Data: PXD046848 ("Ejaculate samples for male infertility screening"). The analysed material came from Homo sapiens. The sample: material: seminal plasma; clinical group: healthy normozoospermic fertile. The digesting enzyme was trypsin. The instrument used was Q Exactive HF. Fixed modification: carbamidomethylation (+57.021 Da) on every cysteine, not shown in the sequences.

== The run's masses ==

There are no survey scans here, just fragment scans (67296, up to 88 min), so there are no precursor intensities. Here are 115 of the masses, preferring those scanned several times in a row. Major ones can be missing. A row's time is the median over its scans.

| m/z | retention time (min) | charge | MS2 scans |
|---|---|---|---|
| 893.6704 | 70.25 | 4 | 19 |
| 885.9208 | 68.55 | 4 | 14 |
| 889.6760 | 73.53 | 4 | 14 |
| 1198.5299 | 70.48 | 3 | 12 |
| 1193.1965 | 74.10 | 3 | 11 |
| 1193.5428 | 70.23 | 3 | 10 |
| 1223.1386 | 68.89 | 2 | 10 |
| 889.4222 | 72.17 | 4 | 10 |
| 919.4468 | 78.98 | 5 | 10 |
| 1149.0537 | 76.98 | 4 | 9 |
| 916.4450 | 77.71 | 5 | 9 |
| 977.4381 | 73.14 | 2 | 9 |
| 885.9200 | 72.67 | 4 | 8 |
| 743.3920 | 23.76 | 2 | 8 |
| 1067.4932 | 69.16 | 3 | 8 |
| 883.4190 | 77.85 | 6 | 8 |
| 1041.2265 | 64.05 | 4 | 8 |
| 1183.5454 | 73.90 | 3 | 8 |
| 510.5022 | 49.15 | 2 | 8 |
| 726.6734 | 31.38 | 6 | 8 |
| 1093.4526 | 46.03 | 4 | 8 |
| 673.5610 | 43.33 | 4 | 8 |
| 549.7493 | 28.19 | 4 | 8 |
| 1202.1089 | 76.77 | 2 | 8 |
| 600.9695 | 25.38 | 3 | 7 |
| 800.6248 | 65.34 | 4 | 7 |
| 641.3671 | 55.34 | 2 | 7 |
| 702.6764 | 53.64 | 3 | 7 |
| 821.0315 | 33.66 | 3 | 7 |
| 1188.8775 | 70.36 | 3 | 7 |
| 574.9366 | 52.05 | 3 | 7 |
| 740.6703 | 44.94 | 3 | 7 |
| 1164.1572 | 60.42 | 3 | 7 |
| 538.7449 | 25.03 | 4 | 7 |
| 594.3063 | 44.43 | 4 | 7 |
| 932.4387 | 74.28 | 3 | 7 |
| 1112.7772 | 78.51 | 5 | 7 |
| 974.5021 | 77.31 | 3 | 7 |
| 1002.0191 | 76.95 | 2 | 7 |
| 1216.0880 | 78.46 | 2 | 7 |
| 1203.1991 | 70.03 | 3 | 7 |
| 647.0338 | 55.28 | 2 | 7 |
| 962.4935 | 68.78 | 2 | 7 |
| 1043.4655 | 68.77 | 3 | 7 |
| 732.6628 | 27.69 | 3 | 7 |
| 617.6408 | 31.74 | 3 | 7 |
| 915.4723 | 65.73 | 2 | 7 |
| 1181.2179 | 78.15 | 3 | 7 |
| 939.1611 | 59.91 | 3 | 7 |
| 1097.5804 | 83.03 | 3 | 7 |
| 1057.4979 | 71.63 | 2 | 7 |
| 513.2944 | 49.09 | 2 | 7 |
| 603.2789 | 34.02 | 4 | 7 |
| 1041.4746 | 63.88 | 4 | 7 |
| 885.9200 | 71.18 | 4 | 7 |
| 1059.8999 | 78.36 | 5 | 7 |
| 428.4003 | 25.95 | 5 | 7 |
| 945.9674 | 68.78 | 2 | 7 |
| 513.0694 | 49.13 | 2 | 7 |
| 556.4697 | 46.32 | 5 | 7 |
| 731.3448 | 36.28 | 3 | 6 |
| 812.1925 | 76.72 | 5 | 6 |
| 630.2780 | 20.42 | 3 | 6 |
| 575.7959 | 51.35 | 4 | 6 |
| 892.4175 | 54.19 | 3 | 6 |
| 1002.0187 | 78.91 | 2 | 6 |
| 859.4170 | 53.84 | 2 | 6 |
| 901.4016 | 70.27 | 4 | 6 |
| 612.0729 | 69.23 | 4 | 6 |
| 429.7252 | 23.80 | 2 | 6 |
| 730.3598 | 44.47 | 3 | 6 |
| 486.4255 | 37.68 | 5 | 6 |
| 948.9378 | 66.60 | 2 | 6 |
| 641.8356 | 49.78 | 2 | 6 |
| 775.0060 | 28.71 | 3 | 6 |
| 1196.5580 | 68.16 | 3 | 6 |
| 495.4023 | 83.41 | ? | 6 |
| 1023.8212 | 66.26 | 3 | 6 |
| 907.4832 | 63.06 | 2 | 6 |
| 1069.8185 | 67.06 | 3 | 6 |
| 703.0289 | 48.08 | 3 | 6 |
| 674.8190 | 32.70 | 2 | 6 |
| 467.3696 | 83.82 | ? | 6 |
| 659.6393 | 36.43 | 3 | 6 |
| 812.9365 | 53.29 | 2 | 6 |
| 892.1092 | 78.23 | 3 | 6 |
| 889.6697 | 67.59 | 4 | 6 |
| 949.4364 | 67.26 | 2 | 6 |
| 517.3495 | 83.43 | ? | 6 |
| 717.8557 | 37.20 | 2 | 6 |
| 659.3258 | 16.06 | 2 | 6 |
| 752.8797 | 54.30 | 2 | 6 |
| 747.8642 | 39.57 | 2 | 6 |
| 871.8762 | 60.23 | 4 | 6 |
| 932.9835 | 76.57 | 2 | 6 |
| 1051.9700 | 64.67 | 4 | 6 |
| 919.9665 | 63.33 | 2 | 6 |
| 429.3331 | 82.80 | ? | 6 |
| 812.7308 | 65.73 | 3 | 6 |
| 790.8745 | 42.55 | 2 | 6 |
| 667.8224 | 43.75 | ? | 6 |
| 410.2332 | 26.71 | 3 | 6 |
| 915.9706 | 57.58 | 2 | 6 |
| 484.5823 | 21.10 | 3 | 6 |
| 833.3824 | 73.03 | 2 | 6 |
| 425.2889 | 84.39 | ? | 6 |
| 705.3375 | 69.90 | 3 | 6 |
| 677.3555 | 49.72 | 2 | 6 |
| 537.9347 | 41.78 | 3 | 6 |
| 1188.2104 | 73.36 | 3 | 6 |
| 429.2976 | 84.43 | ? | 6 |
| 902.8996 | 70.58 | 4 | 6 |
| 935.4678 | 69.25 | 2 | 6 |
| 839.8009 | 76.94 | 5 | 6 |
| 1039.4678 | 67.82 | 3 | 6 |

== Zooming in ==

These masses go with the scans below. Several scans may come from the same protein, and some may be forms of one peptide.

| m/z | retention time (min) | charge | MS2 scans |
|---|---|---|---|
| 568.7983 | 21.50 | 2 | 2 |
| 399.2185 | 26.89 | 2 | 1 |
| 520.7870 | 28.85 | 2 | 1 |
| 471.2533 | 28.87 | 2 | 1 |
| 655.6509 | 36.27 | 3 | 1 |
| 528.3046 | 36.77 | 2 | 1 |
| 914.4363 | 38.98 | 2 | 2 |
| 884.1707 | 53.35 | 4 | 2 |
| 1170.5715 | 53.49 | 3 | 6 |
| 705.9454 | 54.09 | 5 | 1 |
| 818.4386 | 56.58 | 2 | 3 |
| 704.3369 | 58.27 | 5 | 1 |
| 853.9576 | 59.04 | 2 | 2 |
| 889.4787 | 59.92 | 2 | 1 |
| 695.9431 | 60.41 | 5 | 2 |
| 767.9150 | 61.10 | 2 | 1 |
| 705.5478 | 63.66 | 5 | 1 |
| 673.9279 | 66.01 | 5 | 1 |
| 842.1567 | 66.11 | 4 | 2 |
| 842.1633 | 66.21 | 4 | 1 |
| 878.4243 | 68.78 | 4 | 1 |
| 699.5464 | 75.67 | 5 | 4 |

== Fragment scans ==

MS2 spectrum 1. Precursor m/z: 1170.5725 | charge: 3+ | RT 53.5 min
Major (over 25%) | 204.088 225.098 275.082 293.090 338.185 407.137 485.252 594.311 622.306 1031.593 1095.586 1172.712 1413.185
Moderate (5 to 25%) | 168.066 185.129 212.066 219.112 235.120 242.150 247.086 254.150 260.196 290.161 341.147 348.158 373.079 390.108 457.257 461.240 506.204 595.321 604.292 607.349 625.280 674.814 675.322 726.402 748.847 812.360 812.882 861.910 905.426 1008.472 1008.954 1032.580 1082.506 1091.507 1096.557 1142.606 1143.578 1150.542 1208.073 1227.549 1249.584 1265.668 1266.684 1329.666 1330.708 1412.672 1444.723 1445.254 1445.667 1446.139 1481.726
Sequences that fit: {"HSLFHPEDTGQVFQVSHSFPHPLYDM(+15.99)SLLK": 0.90}
Explained peaks: b2 (225.098), y2 (260.196), b3 (338.185), internal M(+15.99)SL (348.158), a4 (457.257), internal M(+15.99)SLL (461.240), b4 (485.252), a5 (594.311), b5-18 (604.292), y5 (607.349), b5 (622.306), b11(2+) (625.280), b12(2+) (674.814), b15(2+) (861.910), b16(2+) (905.426), b18-18(2+) (1008.472), b18-17(2+) (1008.954), b19-17(2+) (1082.506), y9 (1095.586), b21(2+) (1208.073), b11 (1249.584), y11 (1329.666), y25(2+) (1444.723)

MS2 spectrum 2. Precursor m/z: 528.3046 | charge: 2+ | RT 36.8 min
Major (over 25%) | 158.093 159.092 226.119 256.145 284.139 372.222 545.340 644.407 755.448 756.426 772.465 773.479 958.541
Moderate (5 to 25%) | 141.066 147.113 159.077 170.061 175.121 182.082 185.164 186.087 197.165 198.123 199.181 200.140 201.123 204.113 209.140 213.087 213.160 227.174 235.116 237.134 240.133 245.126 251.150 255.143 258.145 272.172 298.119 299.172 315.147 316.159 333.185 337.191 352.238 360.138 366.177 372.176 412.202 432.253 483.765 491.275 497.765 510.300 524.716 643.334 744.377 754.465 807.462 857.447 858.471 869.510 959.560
Sequences that fit: {"PWQVLVASR": 0.99}
Explained peaks: internal AS-18 (141.066), y1-17 (158.093), internal AS (159.077), imm W (159.092), y1 (175.121), internal VL-28 (185.164), internal VL (213.160), internal VAS-18 (240.133), y2-17 (245.126), a2 (256.145), internal VAS (258.145), b2 (284.139), internal WQ (315.147), y3-17 (316.159), y3 (333.185), b3 (412.202), y4 (432.253), y5 (545.340), y6 (644.407), y7-18 (754.465), y7-17 (755.448), y7 (772.465), y8 (958.541)

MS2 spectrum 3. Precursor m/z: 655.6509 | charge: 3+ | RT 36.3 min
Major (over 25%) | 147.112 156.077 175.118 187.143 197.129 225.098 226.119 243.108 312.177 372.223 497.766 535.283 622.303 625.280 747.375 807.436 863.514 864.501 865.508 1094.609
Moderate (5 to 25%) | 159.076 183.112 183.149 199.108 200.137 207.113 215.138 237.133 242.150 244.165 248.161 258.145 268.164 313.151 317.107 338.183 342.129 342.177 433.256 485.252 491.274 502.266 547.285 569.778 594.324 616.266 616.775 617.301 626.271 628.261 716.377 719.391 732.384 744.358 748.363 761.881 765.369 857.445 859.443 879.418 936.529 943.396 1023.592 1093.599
Relative to scan 1, this peptide measures about 1544.76 Da lighter. Recurring here: scan 1's b2, b3, b4, b5 and b11(2+).
Sequences that fit: {"HSLFHPEDTGQVFQVSH": 0.99}
Explained peaks: y1 (156.077), b2 (225.098), y2 (243.108), b3 (338.183), internal PED (342.129), y3 (342.177), b4 (485.252), b11-17(2+) (616.775), y5 (617.301), b5 (622.303), b11(2+) (625.280), internal PEDTGQ (628.261), y6 (716.377), b13(2+) (748.363)

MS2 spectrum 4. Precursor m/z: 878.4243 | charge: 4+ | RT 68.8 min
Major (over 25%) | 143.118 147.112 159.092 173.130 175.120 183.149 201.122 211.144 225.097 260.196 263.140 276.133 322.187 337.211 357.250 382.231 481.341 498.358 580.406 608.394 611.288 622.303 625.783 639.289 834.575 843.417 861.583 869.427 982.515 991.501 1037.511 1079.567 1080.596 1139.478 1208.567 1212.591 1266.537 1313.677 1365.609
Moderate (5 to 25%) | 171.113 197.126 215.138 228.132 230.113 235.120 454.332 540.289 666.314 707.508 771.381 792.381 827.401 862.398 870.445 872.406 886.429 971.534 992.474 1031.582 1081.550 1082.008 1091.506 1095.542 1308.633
Compared with scan 1, this peptide measures about 0.97 Da heavier. The peaks in common include that scan's b2, b5 and y2.
Sequences that fit: {"HSLFHP(+15.99)EDTGQ(+0.98)VFQVSHSFPHPLYDMSLLK": 0.55, "HSLFHPEDTGQ(+0.98)VFQVSH(+15.99)SFPHPLYDMSLLK": 0.15}
Explained peaks, taking the likeliest candidate: y1 (147.112), b2 (225.097), y2 (260.196), y9(2+) (540.289), b5 (622.303), y7 (869.427), y15(2+) (886.429), y8 (982.515), y17-17(2+) (991.501), y9 (1079.567), b11 (1266.537), y11 (1313.677), b12 (1365.609)

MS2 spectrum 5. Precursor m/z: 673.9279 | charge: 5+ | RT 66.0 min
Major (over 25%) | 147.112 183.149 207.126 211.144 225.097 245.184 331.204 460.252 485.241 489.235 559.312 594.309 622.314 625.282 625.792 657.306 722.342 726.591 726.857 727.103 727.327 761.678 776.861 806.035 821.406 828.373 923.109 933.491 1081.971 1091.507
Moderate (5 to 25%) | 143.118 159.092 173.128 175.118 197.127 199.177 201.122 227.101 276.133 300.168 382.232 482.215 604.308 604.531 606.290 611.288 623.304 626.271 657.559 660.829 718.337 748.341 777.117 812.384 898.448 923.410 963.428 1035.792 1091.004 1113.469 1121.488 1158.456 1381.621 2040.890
Relative to scan 3, this peptide measures about 1400.67 Da heavier. Shared peaks include scan 3's b2, b4, b5 and b11(2+).
Sequences that fit: {"HSLFHPEDTGQVFQVSHSFPHPLYDMSLL": 0.90}
Explained peaks: b2 (225.097), y2 (245.184), b8(2+) (482.215), b4 (485.241), a5 (594.309), b5-18 (604.308), b5 (622.314), b11(2+) (625.282), b13(2+) (748.341), b14(2+) (812.384), y8-18 (933.491), b8 (963.428), b19(2+) (1091.004), b19(2+) M+1 (1091.507), b10 (1121.488)

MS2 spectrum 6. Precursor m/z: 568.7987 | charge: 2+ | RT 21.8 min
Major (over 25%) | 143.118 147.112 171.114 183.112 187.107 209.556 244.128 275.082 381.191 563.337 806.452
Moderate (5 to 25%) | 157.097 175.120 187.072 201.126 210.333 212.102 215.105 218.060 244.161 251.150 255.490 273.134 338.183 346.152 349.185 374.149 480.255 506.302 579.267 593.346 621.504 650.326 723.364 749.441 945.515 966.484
Sequences that fit: {"AVCGGVLVHPQ": 0.99}
Explained peaks: a2 (143.118), b2 (171.114), y2 (244.128), internal CGG (275.082), internal VCGG (374.149), y3 (381.191), y4 (480.255), y5 (593.346), y7 (749.441), y8 (806.452), y9 (966.484)

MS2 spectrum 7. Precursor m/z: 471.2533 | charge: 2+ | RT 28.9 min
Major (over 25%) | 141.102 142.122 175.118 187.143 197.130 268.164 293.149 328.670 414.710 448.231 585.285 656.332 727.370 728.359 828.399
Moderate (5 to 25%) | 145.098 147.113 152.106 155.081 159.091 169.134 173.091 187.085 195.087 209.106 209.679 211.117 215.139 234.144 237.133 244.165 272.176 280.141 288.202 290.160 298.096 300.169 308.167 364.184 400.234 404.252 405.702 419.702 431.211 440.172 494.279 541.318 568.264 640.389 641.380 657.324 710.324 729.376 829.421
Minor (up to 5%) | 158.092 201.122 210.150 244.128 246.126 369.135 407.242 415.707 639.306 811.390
Sequences that fit: {"LTAAHCIR": 0.75, "LTAAHCLR": 0.25}
Explained peaks, taking the likeliest candidate: internal TA-28 (145.098), internal TA-18 (155.081), y1-17 (158.092), internal TA (173.091), y1 (175.118), a2 (187.143), b2-18 (197.130), b2 (215.139), internal TAA (244.128), b3-18 (268.164), internal AAH (280.141), y2 (288.202), y4(2+) (293.149), internal HC (298.096), y5(2+) (328.670), y6(2+) (364.184), internal AHC (369.135), y7-18(2+) (405.702), y7(2+) (414.710), y3-17 (431.211), internal AAHC (440.172), y3 (448.231), b5 (494.279), y4-17 (568.264), y4 (585.285), y5-17 (639.306), y5 (656.332), y6 (727.370), y7-17 (811.390), y7 (828.399)

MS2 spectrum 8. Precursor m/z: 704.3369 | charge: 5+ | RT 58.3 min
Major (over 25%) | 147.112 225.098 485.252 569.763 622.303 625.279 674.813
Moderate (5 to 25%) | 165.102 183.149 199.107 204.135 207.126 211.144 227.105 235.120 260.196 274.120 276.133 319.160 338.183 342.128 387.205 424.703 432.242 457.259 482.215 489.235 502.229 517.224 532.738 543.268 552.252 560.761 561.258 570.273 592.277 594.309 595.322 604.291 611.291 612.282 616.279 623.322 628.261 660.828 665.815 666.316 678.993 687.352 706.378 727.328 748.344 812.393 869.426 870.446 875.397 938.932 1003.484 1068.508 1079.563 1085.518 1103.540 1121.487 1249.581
Against scan 1, the neutral mass is about 7.95 Da heavier. The peaks in common include that scan's b2, b3, b4, b5, b11, b11(2+), b12(2+) and y2. Moved by the same mass: that scan's y9 to 1103.540.
Sequences that fit: {"HSLFHPEDTGQVFQVSHSFPHPLYDMSLLK with an aluminium ion in place of three protons (+23.958 Da) (unlocalised)": 0.90}
Explained peaks: y1 (147.112), internal PL-28 (183.149), internal PL (211.144), b2 (225.098), internal HP (235.120), y2 (260.196), internal FQ (276.133), b3 (338.183), internal PED (342.128), b7(2+) (424.703), b8(2+) (482.215), b4 (485.252), b9(2+) (532.738), y9-18(2+) (543.268), b10-18(2+) (552.252), b10(2+) (561.258), y14(3+) (570.273), a5 (594.309), b5-18 (604.291), y10-17(2+) (612.282), b11-18(2+) (616.279), b5 (622.303), b11(2+) (625.279), y11-17(2+) (660.828), b12-18(2+) (665.815), b12-17(2+) (666.316), b12(2+) (674.813), b13(2+) (748.344), b14(2+) (812.393), y7-18 (875.397), y17-17(2+) (1003.484), y18(2+) (1085.518), y9 (1103.540), b10 (1121.487), b11 (1249.581)

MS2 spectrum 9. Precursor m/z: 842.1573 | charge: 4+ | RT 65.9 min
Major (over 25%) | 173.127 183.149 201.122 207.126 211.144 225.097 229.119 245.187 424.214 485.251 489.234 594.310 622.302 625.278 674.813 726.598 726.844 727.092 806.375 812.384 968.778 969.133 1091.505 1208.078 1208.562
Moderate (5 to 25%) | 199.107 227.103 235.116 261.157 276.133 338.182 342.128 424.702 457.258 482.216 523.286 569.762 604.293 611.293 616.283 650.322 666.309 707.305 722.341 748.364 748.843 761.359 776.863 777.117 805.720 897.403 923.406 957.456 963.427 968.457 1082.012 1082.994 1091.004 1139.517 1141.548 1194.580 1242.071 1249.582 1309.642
Same neutral mass as scan 5, at another charge and at about the same time. Recurring here: scan 5's b4, b5, b8, b8(2+), b11(2+), b14(2+), b19(2+) and y2.
Sequences that fit: {"HSLFHPEDTGQVFQVSHSFPHPLYDMSLL": 0.99}
Explained peaks: internal SL-28 (173.127), internal PL-28 (183.149), internal PE-28 (199.107), internal SL (201.122), internal PL (211.144), b2 (225.097), internal PE (227.103), y2 (245.187), internal LF (261.157), internal FQ (276.133), b3 (338.182), internal PED (342.128), b7(2+) (424.702), a4 (457.258), b8(2+) (482.216), b4 (485.251), internal PLYD (489.234), a5 (594.310), b5-18 (604.293), b11-18(2+) (616.283), b5 (622.302), b11(2+) (625.278), b12-17(2+) (666.309), b12(2+) (674.813), internal PLYDMS (707.305), b13(2+) (748.364), b21(3+) (805.720), b14(2+) (812.384), b8 (963.427), b25(3+) (968.457), b19-18(2+) (1082.012), b19(2+) (1091.004), b19(2+) M+1 (1091.505), b20(2+) (1139.517), b21(2+) (1208.078), b11 (1249.582)

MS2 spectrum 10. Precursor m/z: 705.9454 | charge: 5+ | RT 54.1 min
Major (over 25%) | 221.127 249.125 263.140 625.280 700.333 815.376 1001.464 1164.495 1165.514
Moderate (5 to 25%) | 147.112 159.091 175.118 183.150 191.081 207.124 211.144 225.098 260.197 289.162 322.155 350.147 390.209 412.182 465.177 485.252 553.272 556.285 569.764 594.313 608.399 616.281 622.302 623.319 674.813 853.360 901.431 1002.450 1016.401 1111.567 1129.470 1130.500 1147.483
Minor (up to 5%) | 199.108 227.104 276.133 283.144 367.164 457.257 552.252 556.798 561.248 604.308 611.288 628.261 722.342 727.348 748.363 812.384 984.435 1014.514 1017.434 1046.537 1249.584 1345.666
Sequences that fit: {"HSLFHPEDTGQVFQVSHSFPHPLYDM(+31.99)SLLK": 0.40}
Explained peaks: y1 (147.112), b2 (225.098), y2 (260.197), a4 (457.257), b4 (485.252), b10-18(2+) (552.252), y9(2+) (556.285), b10(2+) (561.248), a5 (594.313), b5-18 (604.308), b11-18(2+) (616.281), b5 (622.302), b11(2+) (625.280), b12(2+) (674.813), b13(2+) (748.363), b14(2+) (812.384), y7 (901.431), y8 (1014.514), y9 (1111.567), b11 (1249.584), y11 (1345.666)

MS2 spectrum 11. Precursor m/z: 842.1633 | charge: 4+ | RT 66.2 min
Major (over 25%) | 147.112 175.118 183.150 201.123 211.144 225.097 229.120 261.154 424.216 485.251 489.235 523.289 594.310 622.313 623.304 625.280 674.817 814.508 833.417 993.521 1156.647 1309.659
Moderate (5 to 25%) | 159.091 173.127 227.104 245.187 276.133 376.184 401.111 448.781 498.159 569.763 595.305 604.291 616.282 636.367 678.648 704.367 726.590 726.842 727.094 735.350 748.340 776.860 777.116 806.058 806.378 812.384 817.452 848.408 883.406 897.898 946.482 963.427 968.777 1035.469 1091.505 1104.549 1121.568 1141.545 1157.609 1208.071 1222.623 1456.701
Same neutral mass as scan 5, at another charge and at about the same time. Shared peaks include that scan's b2, b4, b5, b8, b11(2+), b13(2+), b14(2+) and y2.
Sequences that fit: {"HSLFHPEDTGQVFQVSHSFPHPLYDMSLL": 0.90}
Explained peaks: b2 (225.097), y2 (245.187), b4 (485.251), internal PLYD (489.235), b5-18 (604.291), b11-18(2+) (616.282), b5 (622.313), b11(2+) (625.280), b12(2+) (674.817), b18(3+) (678.648), b13(2+) (748.340), b14(2+) (812.384), b7 (848.408), b8 (963.427), b21(2+) (1208.071)

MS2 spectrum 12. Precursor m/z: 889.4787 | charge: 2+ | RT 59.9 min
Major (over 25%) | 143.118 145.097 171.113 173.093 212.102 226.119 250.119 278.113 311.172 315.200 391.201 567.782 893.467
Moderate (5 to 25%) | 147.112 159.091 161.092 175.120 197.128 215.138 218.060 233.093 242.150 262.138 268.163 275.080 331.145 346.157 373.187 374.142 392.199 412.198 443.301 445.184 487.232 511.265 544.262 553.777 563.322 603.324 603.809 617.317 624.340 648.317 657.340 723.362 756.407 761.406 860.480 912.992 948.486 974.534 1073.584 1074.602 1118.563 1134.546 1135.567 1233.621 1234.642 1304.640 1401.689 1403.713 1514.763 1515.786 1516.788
Sequences that fit: {"AVCGGVLVHPQWVLTAA": 0.99}
Explained peaks: a2 (143.118), imm W (159.091), y2 (161.092), b2 (171.113), y3 (262.138), internal CGG (275.080), b3 (331.145), internal PQW (412.198), b5 (445.184), internal PQWV (511.265), b6 (544.262), b7 (657.340), b8 (756.407), b9 (893.467), b11 (1118.563), b12 (1304.640), b13 (1403.713), b14 (1516.788)

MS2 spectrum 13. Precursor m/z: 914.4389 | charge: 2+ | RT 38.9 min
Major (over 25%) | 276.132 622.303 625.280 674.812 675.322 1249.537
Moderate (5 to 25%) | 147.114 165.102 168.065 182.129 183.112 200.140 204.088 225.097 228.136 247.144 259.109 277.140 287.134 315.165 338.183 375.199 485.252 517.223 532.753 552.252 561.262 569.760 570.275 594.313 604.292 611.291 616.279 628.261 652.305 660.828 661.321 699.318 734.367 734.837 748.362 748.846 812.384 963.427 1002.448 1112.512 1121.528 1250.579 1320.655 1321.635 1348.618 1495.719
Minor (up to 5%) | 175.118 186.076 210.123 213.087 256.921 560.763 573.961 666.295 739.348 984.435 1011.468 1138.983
Against scan 3, the neutral mass is about 137.07 Da lighter. Recurring here: that scan's b2, b3, b4, b5, b11(2+) and b13(2+).
Sequences that fit: {"HSLFHPEDTGQVFQVS": 0.99}
Explained peaks: internal QV-28 (200.140), b2 (225.097), internal QV (228.136), internal VF (247.144), internal FQ (276.132), internal TGQ (287.134), y3-18 (315.165), b3 (338.183), internal QVF (375.199), b4 (485.252), b9(2+) (532.753), b10-18(2+) (552.252), b10(2+) (561.262), a5 (594.313), b5-18 (604.292), b11-18(2+) (616.279), b5 (622.303), b11(2+) (625.280), internal PEDTGQ (628.261), b12-17(2+) (666.295), b12(2+) (674.812), b13-18(2+) (739.348), b13(2+) (748.362), b14(2+) (812.384), b8 (963.427), b11 (1249.537), b12 (1348.618), b13 (1495.719)

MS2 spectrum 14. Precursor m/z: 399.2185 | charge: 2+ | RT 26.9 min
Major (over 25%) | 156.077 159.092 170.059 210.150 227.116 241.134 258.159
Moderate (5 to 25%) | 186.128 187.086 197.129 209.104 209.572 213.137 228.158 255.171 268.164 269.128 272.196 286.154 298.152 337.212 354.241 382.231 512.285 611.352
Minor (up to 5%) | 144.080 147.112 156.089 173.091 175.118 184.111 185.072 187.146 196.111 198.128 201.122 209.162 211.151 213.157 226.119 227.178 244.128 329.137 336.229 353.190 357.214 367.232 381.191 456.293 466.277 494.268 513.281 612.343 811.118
Sequences that fit: {"WVLTAAH": 0.75, "WVITAAH": 0.25}
Explained peaks, taking the likeliest candidate: y1 (156.077), imm W (159.092), internal TA (173.091), y2-18 (209.104), internal TAA-18 (226.119), y2 (227.116), internal TAA (244.128), a2 (258.159), b2 (286.154), y3 (298.152), internal LTAA (357.214), y4-18 (381.191), y5-18 (494.268), y5 (512.285), y6 (611.352)

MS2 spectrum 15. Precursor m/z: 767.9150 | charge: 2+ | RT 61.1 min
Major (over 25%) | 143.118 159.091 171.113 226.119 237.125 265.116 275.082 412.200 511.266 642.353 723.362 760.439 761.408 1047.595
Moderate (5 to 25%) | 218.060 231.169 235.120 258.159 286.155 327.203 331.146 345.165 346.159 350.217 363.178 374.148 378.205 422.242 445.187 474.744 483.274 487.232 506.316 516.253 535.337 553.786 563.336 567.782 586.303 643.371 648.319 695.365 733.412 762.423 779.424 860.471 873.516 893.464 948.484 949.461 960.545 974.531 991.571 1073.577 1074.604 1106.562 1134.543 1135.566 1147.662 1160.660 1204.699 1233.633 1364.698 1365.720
Relative to scan 12, the neutral mass is about 243.13 Da lighter. Recurring here: scan 12's b2, b3, b5 and b9.
Sequences that fit: {"AVCGGVLVHPQWVL": 0.99}
Explained peaks: a2 (143.118), imm W (159.091), b2 (171.113), y2 (231.169), internal CGG (275.082), internal GGVL (327.203), b3 (331.146), internal LVH (350.217), internal HPQ (363.178), internal VCGG (374.148), internal PQW (412.200), b5 (445.187), internal PQWV (511.266), y5 (642.353), y6 (779.424), b9 (893.464), y8-17 (974.531), y8 (991.571), y10 (1147.662), y11 (1204.699), y12 (1364.698)

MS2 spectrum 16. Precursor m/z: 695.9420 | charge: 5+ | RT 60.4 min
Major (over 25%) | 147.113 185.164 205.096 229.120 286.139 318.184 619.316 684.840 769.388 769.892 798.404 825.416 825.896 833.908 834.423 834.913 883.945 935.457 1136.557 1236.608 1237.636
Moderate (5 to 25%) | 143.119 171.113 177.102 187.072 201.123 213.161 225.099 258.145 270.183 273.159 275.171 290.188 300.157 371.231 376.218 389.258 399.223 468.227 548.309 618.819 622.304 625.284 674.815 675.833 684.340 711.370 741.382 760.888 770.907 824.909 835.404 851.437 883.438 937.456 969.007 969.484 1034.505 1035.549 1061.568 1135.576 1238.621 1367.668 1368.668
Sequences that fit: {"HSLFHPEDTGQVFQVSHSFPHPLYD(-18.01)MSLLK": 0.20, "HSLFHPEDTGQVFQVSHSFPHPLYDMS(-18.01)LLK": 0.15}
Explained peaks, taking the likeliest candidate: y1 (147.113), b2 (225.099), b5 (622.304), b11(2+) (625.284), b12(2+) (674.815), y14-18(2+) (824.909), y14-17(2+) (825.416), y14(2+) (833.908), y7 (851.437), y9 (1061.568)

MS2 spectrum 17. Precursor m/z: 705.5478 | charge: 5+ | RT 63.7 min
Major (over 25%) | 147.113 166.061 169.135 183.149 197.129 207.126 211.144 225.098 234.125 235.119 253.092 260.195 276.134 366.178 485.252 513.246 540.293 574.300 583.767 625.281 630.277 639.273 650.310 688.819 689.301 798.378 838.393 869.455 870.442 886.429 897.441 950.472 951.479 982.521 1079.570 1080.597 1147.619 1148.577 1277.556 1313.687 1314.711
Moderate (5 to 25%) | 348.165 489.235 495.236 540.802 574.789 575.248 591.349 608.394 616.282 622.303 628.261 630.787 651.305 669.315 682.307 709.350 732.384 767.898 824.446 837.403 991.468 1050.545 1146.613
Sequences that fit: {"HSLFHPE(+14.02)DTGQVFQVSH(+15.99)SFPHPLYDMSLLK": 0.20, "HSLFHP(+15.99)E(+14.02)DTGQVFQVSHSFPHPLYDMSLLK": 0.15}
Explained peaks, taking the likeliest candidate: y1 (147.113), b2 (225.098), b4-18(2+) (234.125), y2 (260.195), b4 (485.252), b8(2+) (489.235), y9(2+) (540.293), y5 (591.349), b5 (622.303), y7 (869.455), y8 (982.521), y9 (1079.570), y11 (1313.687)

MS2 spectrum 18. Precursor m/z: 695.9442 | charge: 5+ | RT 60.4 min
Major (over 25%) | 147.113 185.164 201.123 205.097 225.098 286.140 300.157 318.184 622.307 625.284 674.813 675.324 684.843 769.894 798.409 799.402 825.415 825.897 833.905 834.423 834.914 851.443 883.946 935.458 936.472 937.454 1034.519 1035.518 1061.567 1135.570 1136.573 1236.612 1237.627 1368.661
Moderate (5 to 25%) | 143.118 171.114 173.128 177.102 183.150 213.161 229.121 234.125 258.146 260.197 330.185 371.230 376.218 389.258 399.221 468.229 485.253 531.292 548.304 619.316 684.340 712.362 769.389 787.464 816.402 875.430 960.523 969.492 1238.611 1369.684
Sequences that fit: {"HSLFHPEDTGQVFQVSHSFPHPLYD(-18.01)MSLLK": 0.20, "HSLFHPEDTGQVFQVSHSFPHPLYDMS(-18.01)LLK": 0.15}
Explained peaks, taking the likeliest candidate: y1 (147.113), b2 (225.098), b4-18(2+) (234.125), y2 (260.197), b4 (485.253), y9(2+) (531.292), b5 (622.307), b11(2+) (625.284), b12(2+) (674.813), y14-17(2+) (825.415), y7-17 (834.423), y7 (851.443), y9 (1061.567)

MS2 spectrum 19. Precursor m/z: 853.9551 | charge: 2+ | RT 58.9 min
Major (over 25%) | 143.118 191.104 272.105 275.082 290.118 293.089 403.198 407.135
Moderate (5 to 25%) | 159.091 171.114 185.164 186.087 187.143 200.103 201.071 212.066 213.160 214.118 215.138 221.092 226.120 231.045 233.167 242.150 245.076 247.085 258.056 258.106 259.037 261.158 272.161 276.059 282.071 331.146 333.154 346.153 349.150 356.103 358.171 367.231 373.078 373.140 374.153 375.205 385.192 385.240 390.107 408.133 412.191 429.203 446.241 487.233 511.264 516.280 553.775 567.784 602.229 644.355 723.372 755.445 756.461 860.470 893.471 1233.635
Sequences that fit: unknown

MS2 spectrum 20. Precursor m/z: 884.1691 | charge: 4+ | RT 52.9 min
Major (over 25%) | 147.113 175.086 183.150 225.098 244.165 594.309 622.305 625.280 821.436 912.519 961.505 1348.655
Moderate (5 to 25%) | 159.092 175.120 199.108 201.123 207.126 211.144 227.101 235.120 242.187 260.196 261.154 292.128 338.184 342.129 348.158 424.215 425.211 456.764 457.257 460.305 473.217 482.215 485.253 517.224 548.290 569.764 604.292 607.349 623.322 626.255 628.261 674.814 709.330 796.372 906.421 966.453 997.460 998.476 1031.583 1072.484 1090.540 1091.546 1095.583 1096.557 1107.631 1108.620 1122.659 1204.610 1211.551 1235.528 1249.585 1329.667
Sequences that fit: none found

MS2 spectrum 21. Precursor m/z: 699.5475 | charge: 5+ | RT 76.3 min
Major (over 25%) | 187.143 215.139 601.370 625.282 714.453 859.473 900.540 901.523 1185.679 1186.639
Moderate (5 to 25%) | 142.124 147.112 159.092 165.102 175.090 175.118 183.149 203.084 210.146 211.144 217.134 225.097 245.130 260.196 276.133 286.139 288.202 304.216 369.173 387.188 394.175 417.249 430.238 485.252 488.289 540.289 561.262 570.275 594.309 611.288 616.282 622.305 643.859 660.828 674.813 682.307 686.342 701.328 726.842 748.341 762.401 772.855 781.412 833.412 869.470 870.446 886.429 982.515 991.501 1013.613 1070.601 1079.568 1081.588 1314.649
Relative to scan 1, the neutral mass is about 15.99 Da lighter. The peaks in common include that scan's b2, b4, b5, b11(2+), b12(2+) and y2. Shifted by that mass: scan 1's y9 to 1079.568.
Sequences that fit: {"HSLFHPEDTGQVFQVSHSFPHPLYDMSLLK": 0.90}
Explained peaks: y1 (147.112), y3(2+) (187.143), b2 (225.097), y2 (260.196), b4 (485.252), y9(2+) (540.289), b10(2+) (561.262), a5 (594.309), b11-18(2+) (616.282), b5 (622.305), b11(2+) (625.282), b12(2+) (674.813), b13(2+) (748.341), y15(2+) (886.429), y8 (982.515), y17-17(2+) (991.501), y9 (1079.568), y23-18(2+) (1314.649)

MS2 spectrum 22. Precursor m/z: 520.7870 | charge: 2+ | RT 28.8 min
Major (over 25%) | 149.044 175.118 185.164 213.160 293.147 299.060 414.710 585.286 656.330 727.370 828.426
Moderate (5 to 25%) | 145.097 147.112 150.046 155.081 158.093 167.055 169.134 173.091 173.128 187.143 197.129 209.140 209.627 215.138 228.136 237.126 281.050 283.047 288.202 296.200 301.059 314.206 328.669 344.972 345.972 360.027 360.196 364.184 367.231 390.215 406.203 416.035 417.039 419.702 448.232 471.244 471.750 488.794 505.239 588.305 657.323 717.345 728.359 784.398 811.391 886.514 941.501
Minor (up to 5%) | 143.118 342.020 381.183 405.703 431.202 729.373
Sequences that fit: {"VLTAAHCIR": 0.95, "VLTAAHCLR": 0.05}
Explained peaks, taking the likeliest candidate: internal TA-28 (145.097), internal TA-18 (155.081), y1-17 (158.093), internal TA (173.091), y1 (175.118), a2 (185.164), internal LT-28 (187.143), internal LT-18 (197.129), b2 (213.160), internal LT (215.138), y2 (288.202), y4(2+) (293.147), b3-18 (296.200), b3 (314.206), y5(2+) (328.669), y6(2+) (364.184), b4-18 (367.231), y7-18(2+) (405.703), y7-17(2+) (406.203), y7(2+) (414.710), y3-17 (431.202), y3 (448.232), y8(2+) (471.244), y8(2+) M+1 (471.750), y4 (585.286), y5 (656.330), y6 (727.370), y7-17 (811.391), y7 (828.426), y8 (941.501)

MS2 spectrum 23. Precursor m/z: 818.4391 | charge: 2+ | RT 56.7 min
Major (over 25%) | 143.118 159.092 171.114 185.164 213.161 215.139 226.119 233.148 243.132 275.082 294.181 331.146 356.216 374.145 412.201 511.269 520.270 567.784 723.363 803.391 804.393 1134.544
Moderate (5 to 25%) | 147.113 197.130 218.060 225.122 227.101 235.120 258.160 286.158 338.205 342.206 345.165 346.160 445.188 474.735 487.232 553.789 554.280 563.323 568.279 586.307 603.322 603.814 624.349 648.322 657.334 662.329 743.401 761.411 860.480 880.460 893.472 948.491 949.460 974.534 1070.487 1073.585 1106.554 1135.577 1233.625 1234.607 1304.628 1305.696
Against scan 15, this peptide measures about 101.05 Da heavier. Recurring here: that scan's b2, b3, b5 and b9. Shifted by that mass: scan 15's y5 to 743.401 (y6 here), y6 to 880.460 (y7 here).
Sequences that fit: {"AVCGGVLVHPQWVLT": 0.99}
Explained peaks: a2 (143.118), imm W (159.092), b2 (171.114), y2-18 (215.139), y2 (233.148), internal CGG (275.082), b3 (331.146), b5 (445.188), internal PQWV (511.269), internal PQWVL (624.349), b7 (657.334), y6 (743.401), y7 (880.460), b9 (893.472)

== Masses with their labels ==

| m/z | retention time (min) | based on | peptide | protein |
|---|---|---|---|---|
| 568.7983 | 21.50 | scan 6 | AVCGGVLVHPQ | KLK3 |
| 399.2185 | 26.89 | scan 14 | WVLTAAH (I or L uncertain) | KLK3 (or a close relative) |
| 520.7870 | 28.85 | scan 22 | VLTAAHCIR | KLK3 (or a close relative) |
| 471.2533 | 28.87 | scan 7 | LTAAHCIR (I or L uncertain) | KLK3 (or a close relative) |
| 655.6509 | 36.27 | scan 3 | HSLFHPEDTGQVFQVSH | KLK3 |
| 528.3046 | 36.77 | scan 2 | PWQVLVASR | KLK3 |
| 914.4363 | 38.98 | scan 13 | HSLFHPEDTGQVFQVS | KLK3 |
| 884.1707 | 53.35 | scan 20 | unlabelled | - |
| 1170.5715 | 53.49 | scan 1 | HSLFHPEDTGQVFQVSHSFPHPLYDM(+15.99)SLLK | KLK3 |
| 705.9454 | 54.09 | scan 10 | HSLFHPEDTGQVFQVSHSFPHPLYDM(+31.99)SLLK (only a guess) | KLK3, if the peptide is right |
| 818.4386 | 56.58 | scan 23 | AVCGGVLVHPQWVLT | KLK3 |
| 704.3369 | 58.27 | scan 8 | HSLFHPEDTGQVFQVSHSFPHPLYDMSLLK, carrying an aluminium ion in place of three protons (+23.958 Da) at an undetermined site | KLK3 |
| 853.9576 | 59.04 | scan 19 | unlabelled | - |
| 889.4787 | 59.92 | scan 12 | AVCGGVLVHPQWVLTAA | KLK3 |
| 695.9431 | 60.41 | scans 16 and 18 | HSLFHPEDTGQVFQVSHSFPHPLYD(-18.01)MSLLK (only a guess) | KLK3, if the peptide is right |
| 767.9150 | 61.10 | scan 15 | AVCGGVLVHPQWVL | KLK3 |
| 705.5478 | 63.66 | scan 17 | HSLFHPE(+14.02)DTGQVFQVSH(+15.99)SFPHPLYDMSLLK (only a guess) | KLK3, if the peptide is right |
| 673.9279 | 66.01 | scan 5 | HSLFHPEDTGQVFQVSHSFPHPLYDMSLL | KLK3 |
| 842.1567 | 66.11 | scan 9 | HSLFHPEDTGQVFQVSHSFPHPLYDMSLL | KLK3 |
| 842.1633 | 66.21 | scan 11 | HSLFHPEDTGQVFQVSHSFPHPLYDMSLL | KLK3 |
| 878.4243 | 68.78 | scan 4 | HSLFHP(+15.99)EDTGQ(+0.98)VFQVSHSFPHPLYDMSLLK (uncertain) | KLK3, if the peptide is right |
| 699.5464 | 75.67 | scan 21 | HSLFHPEDTGQVFQVSHSFPHPLYDMSLLK | KLK3 |

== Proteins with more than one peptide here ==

- Scans 1, 2, 3, 5, 6, 7, 8, 9, 11, 12, 13, 14, 15, 21, 22 and 23: 12 peptides of Prostate-specific antigen (KLK3, P07288). These scans cover residues 37-45, 48-68 and 78-107 of its 261 residues. 3 of the peptides could also come from a close relative. Scans 4, 10, 16, 17 and 18 may belong here too.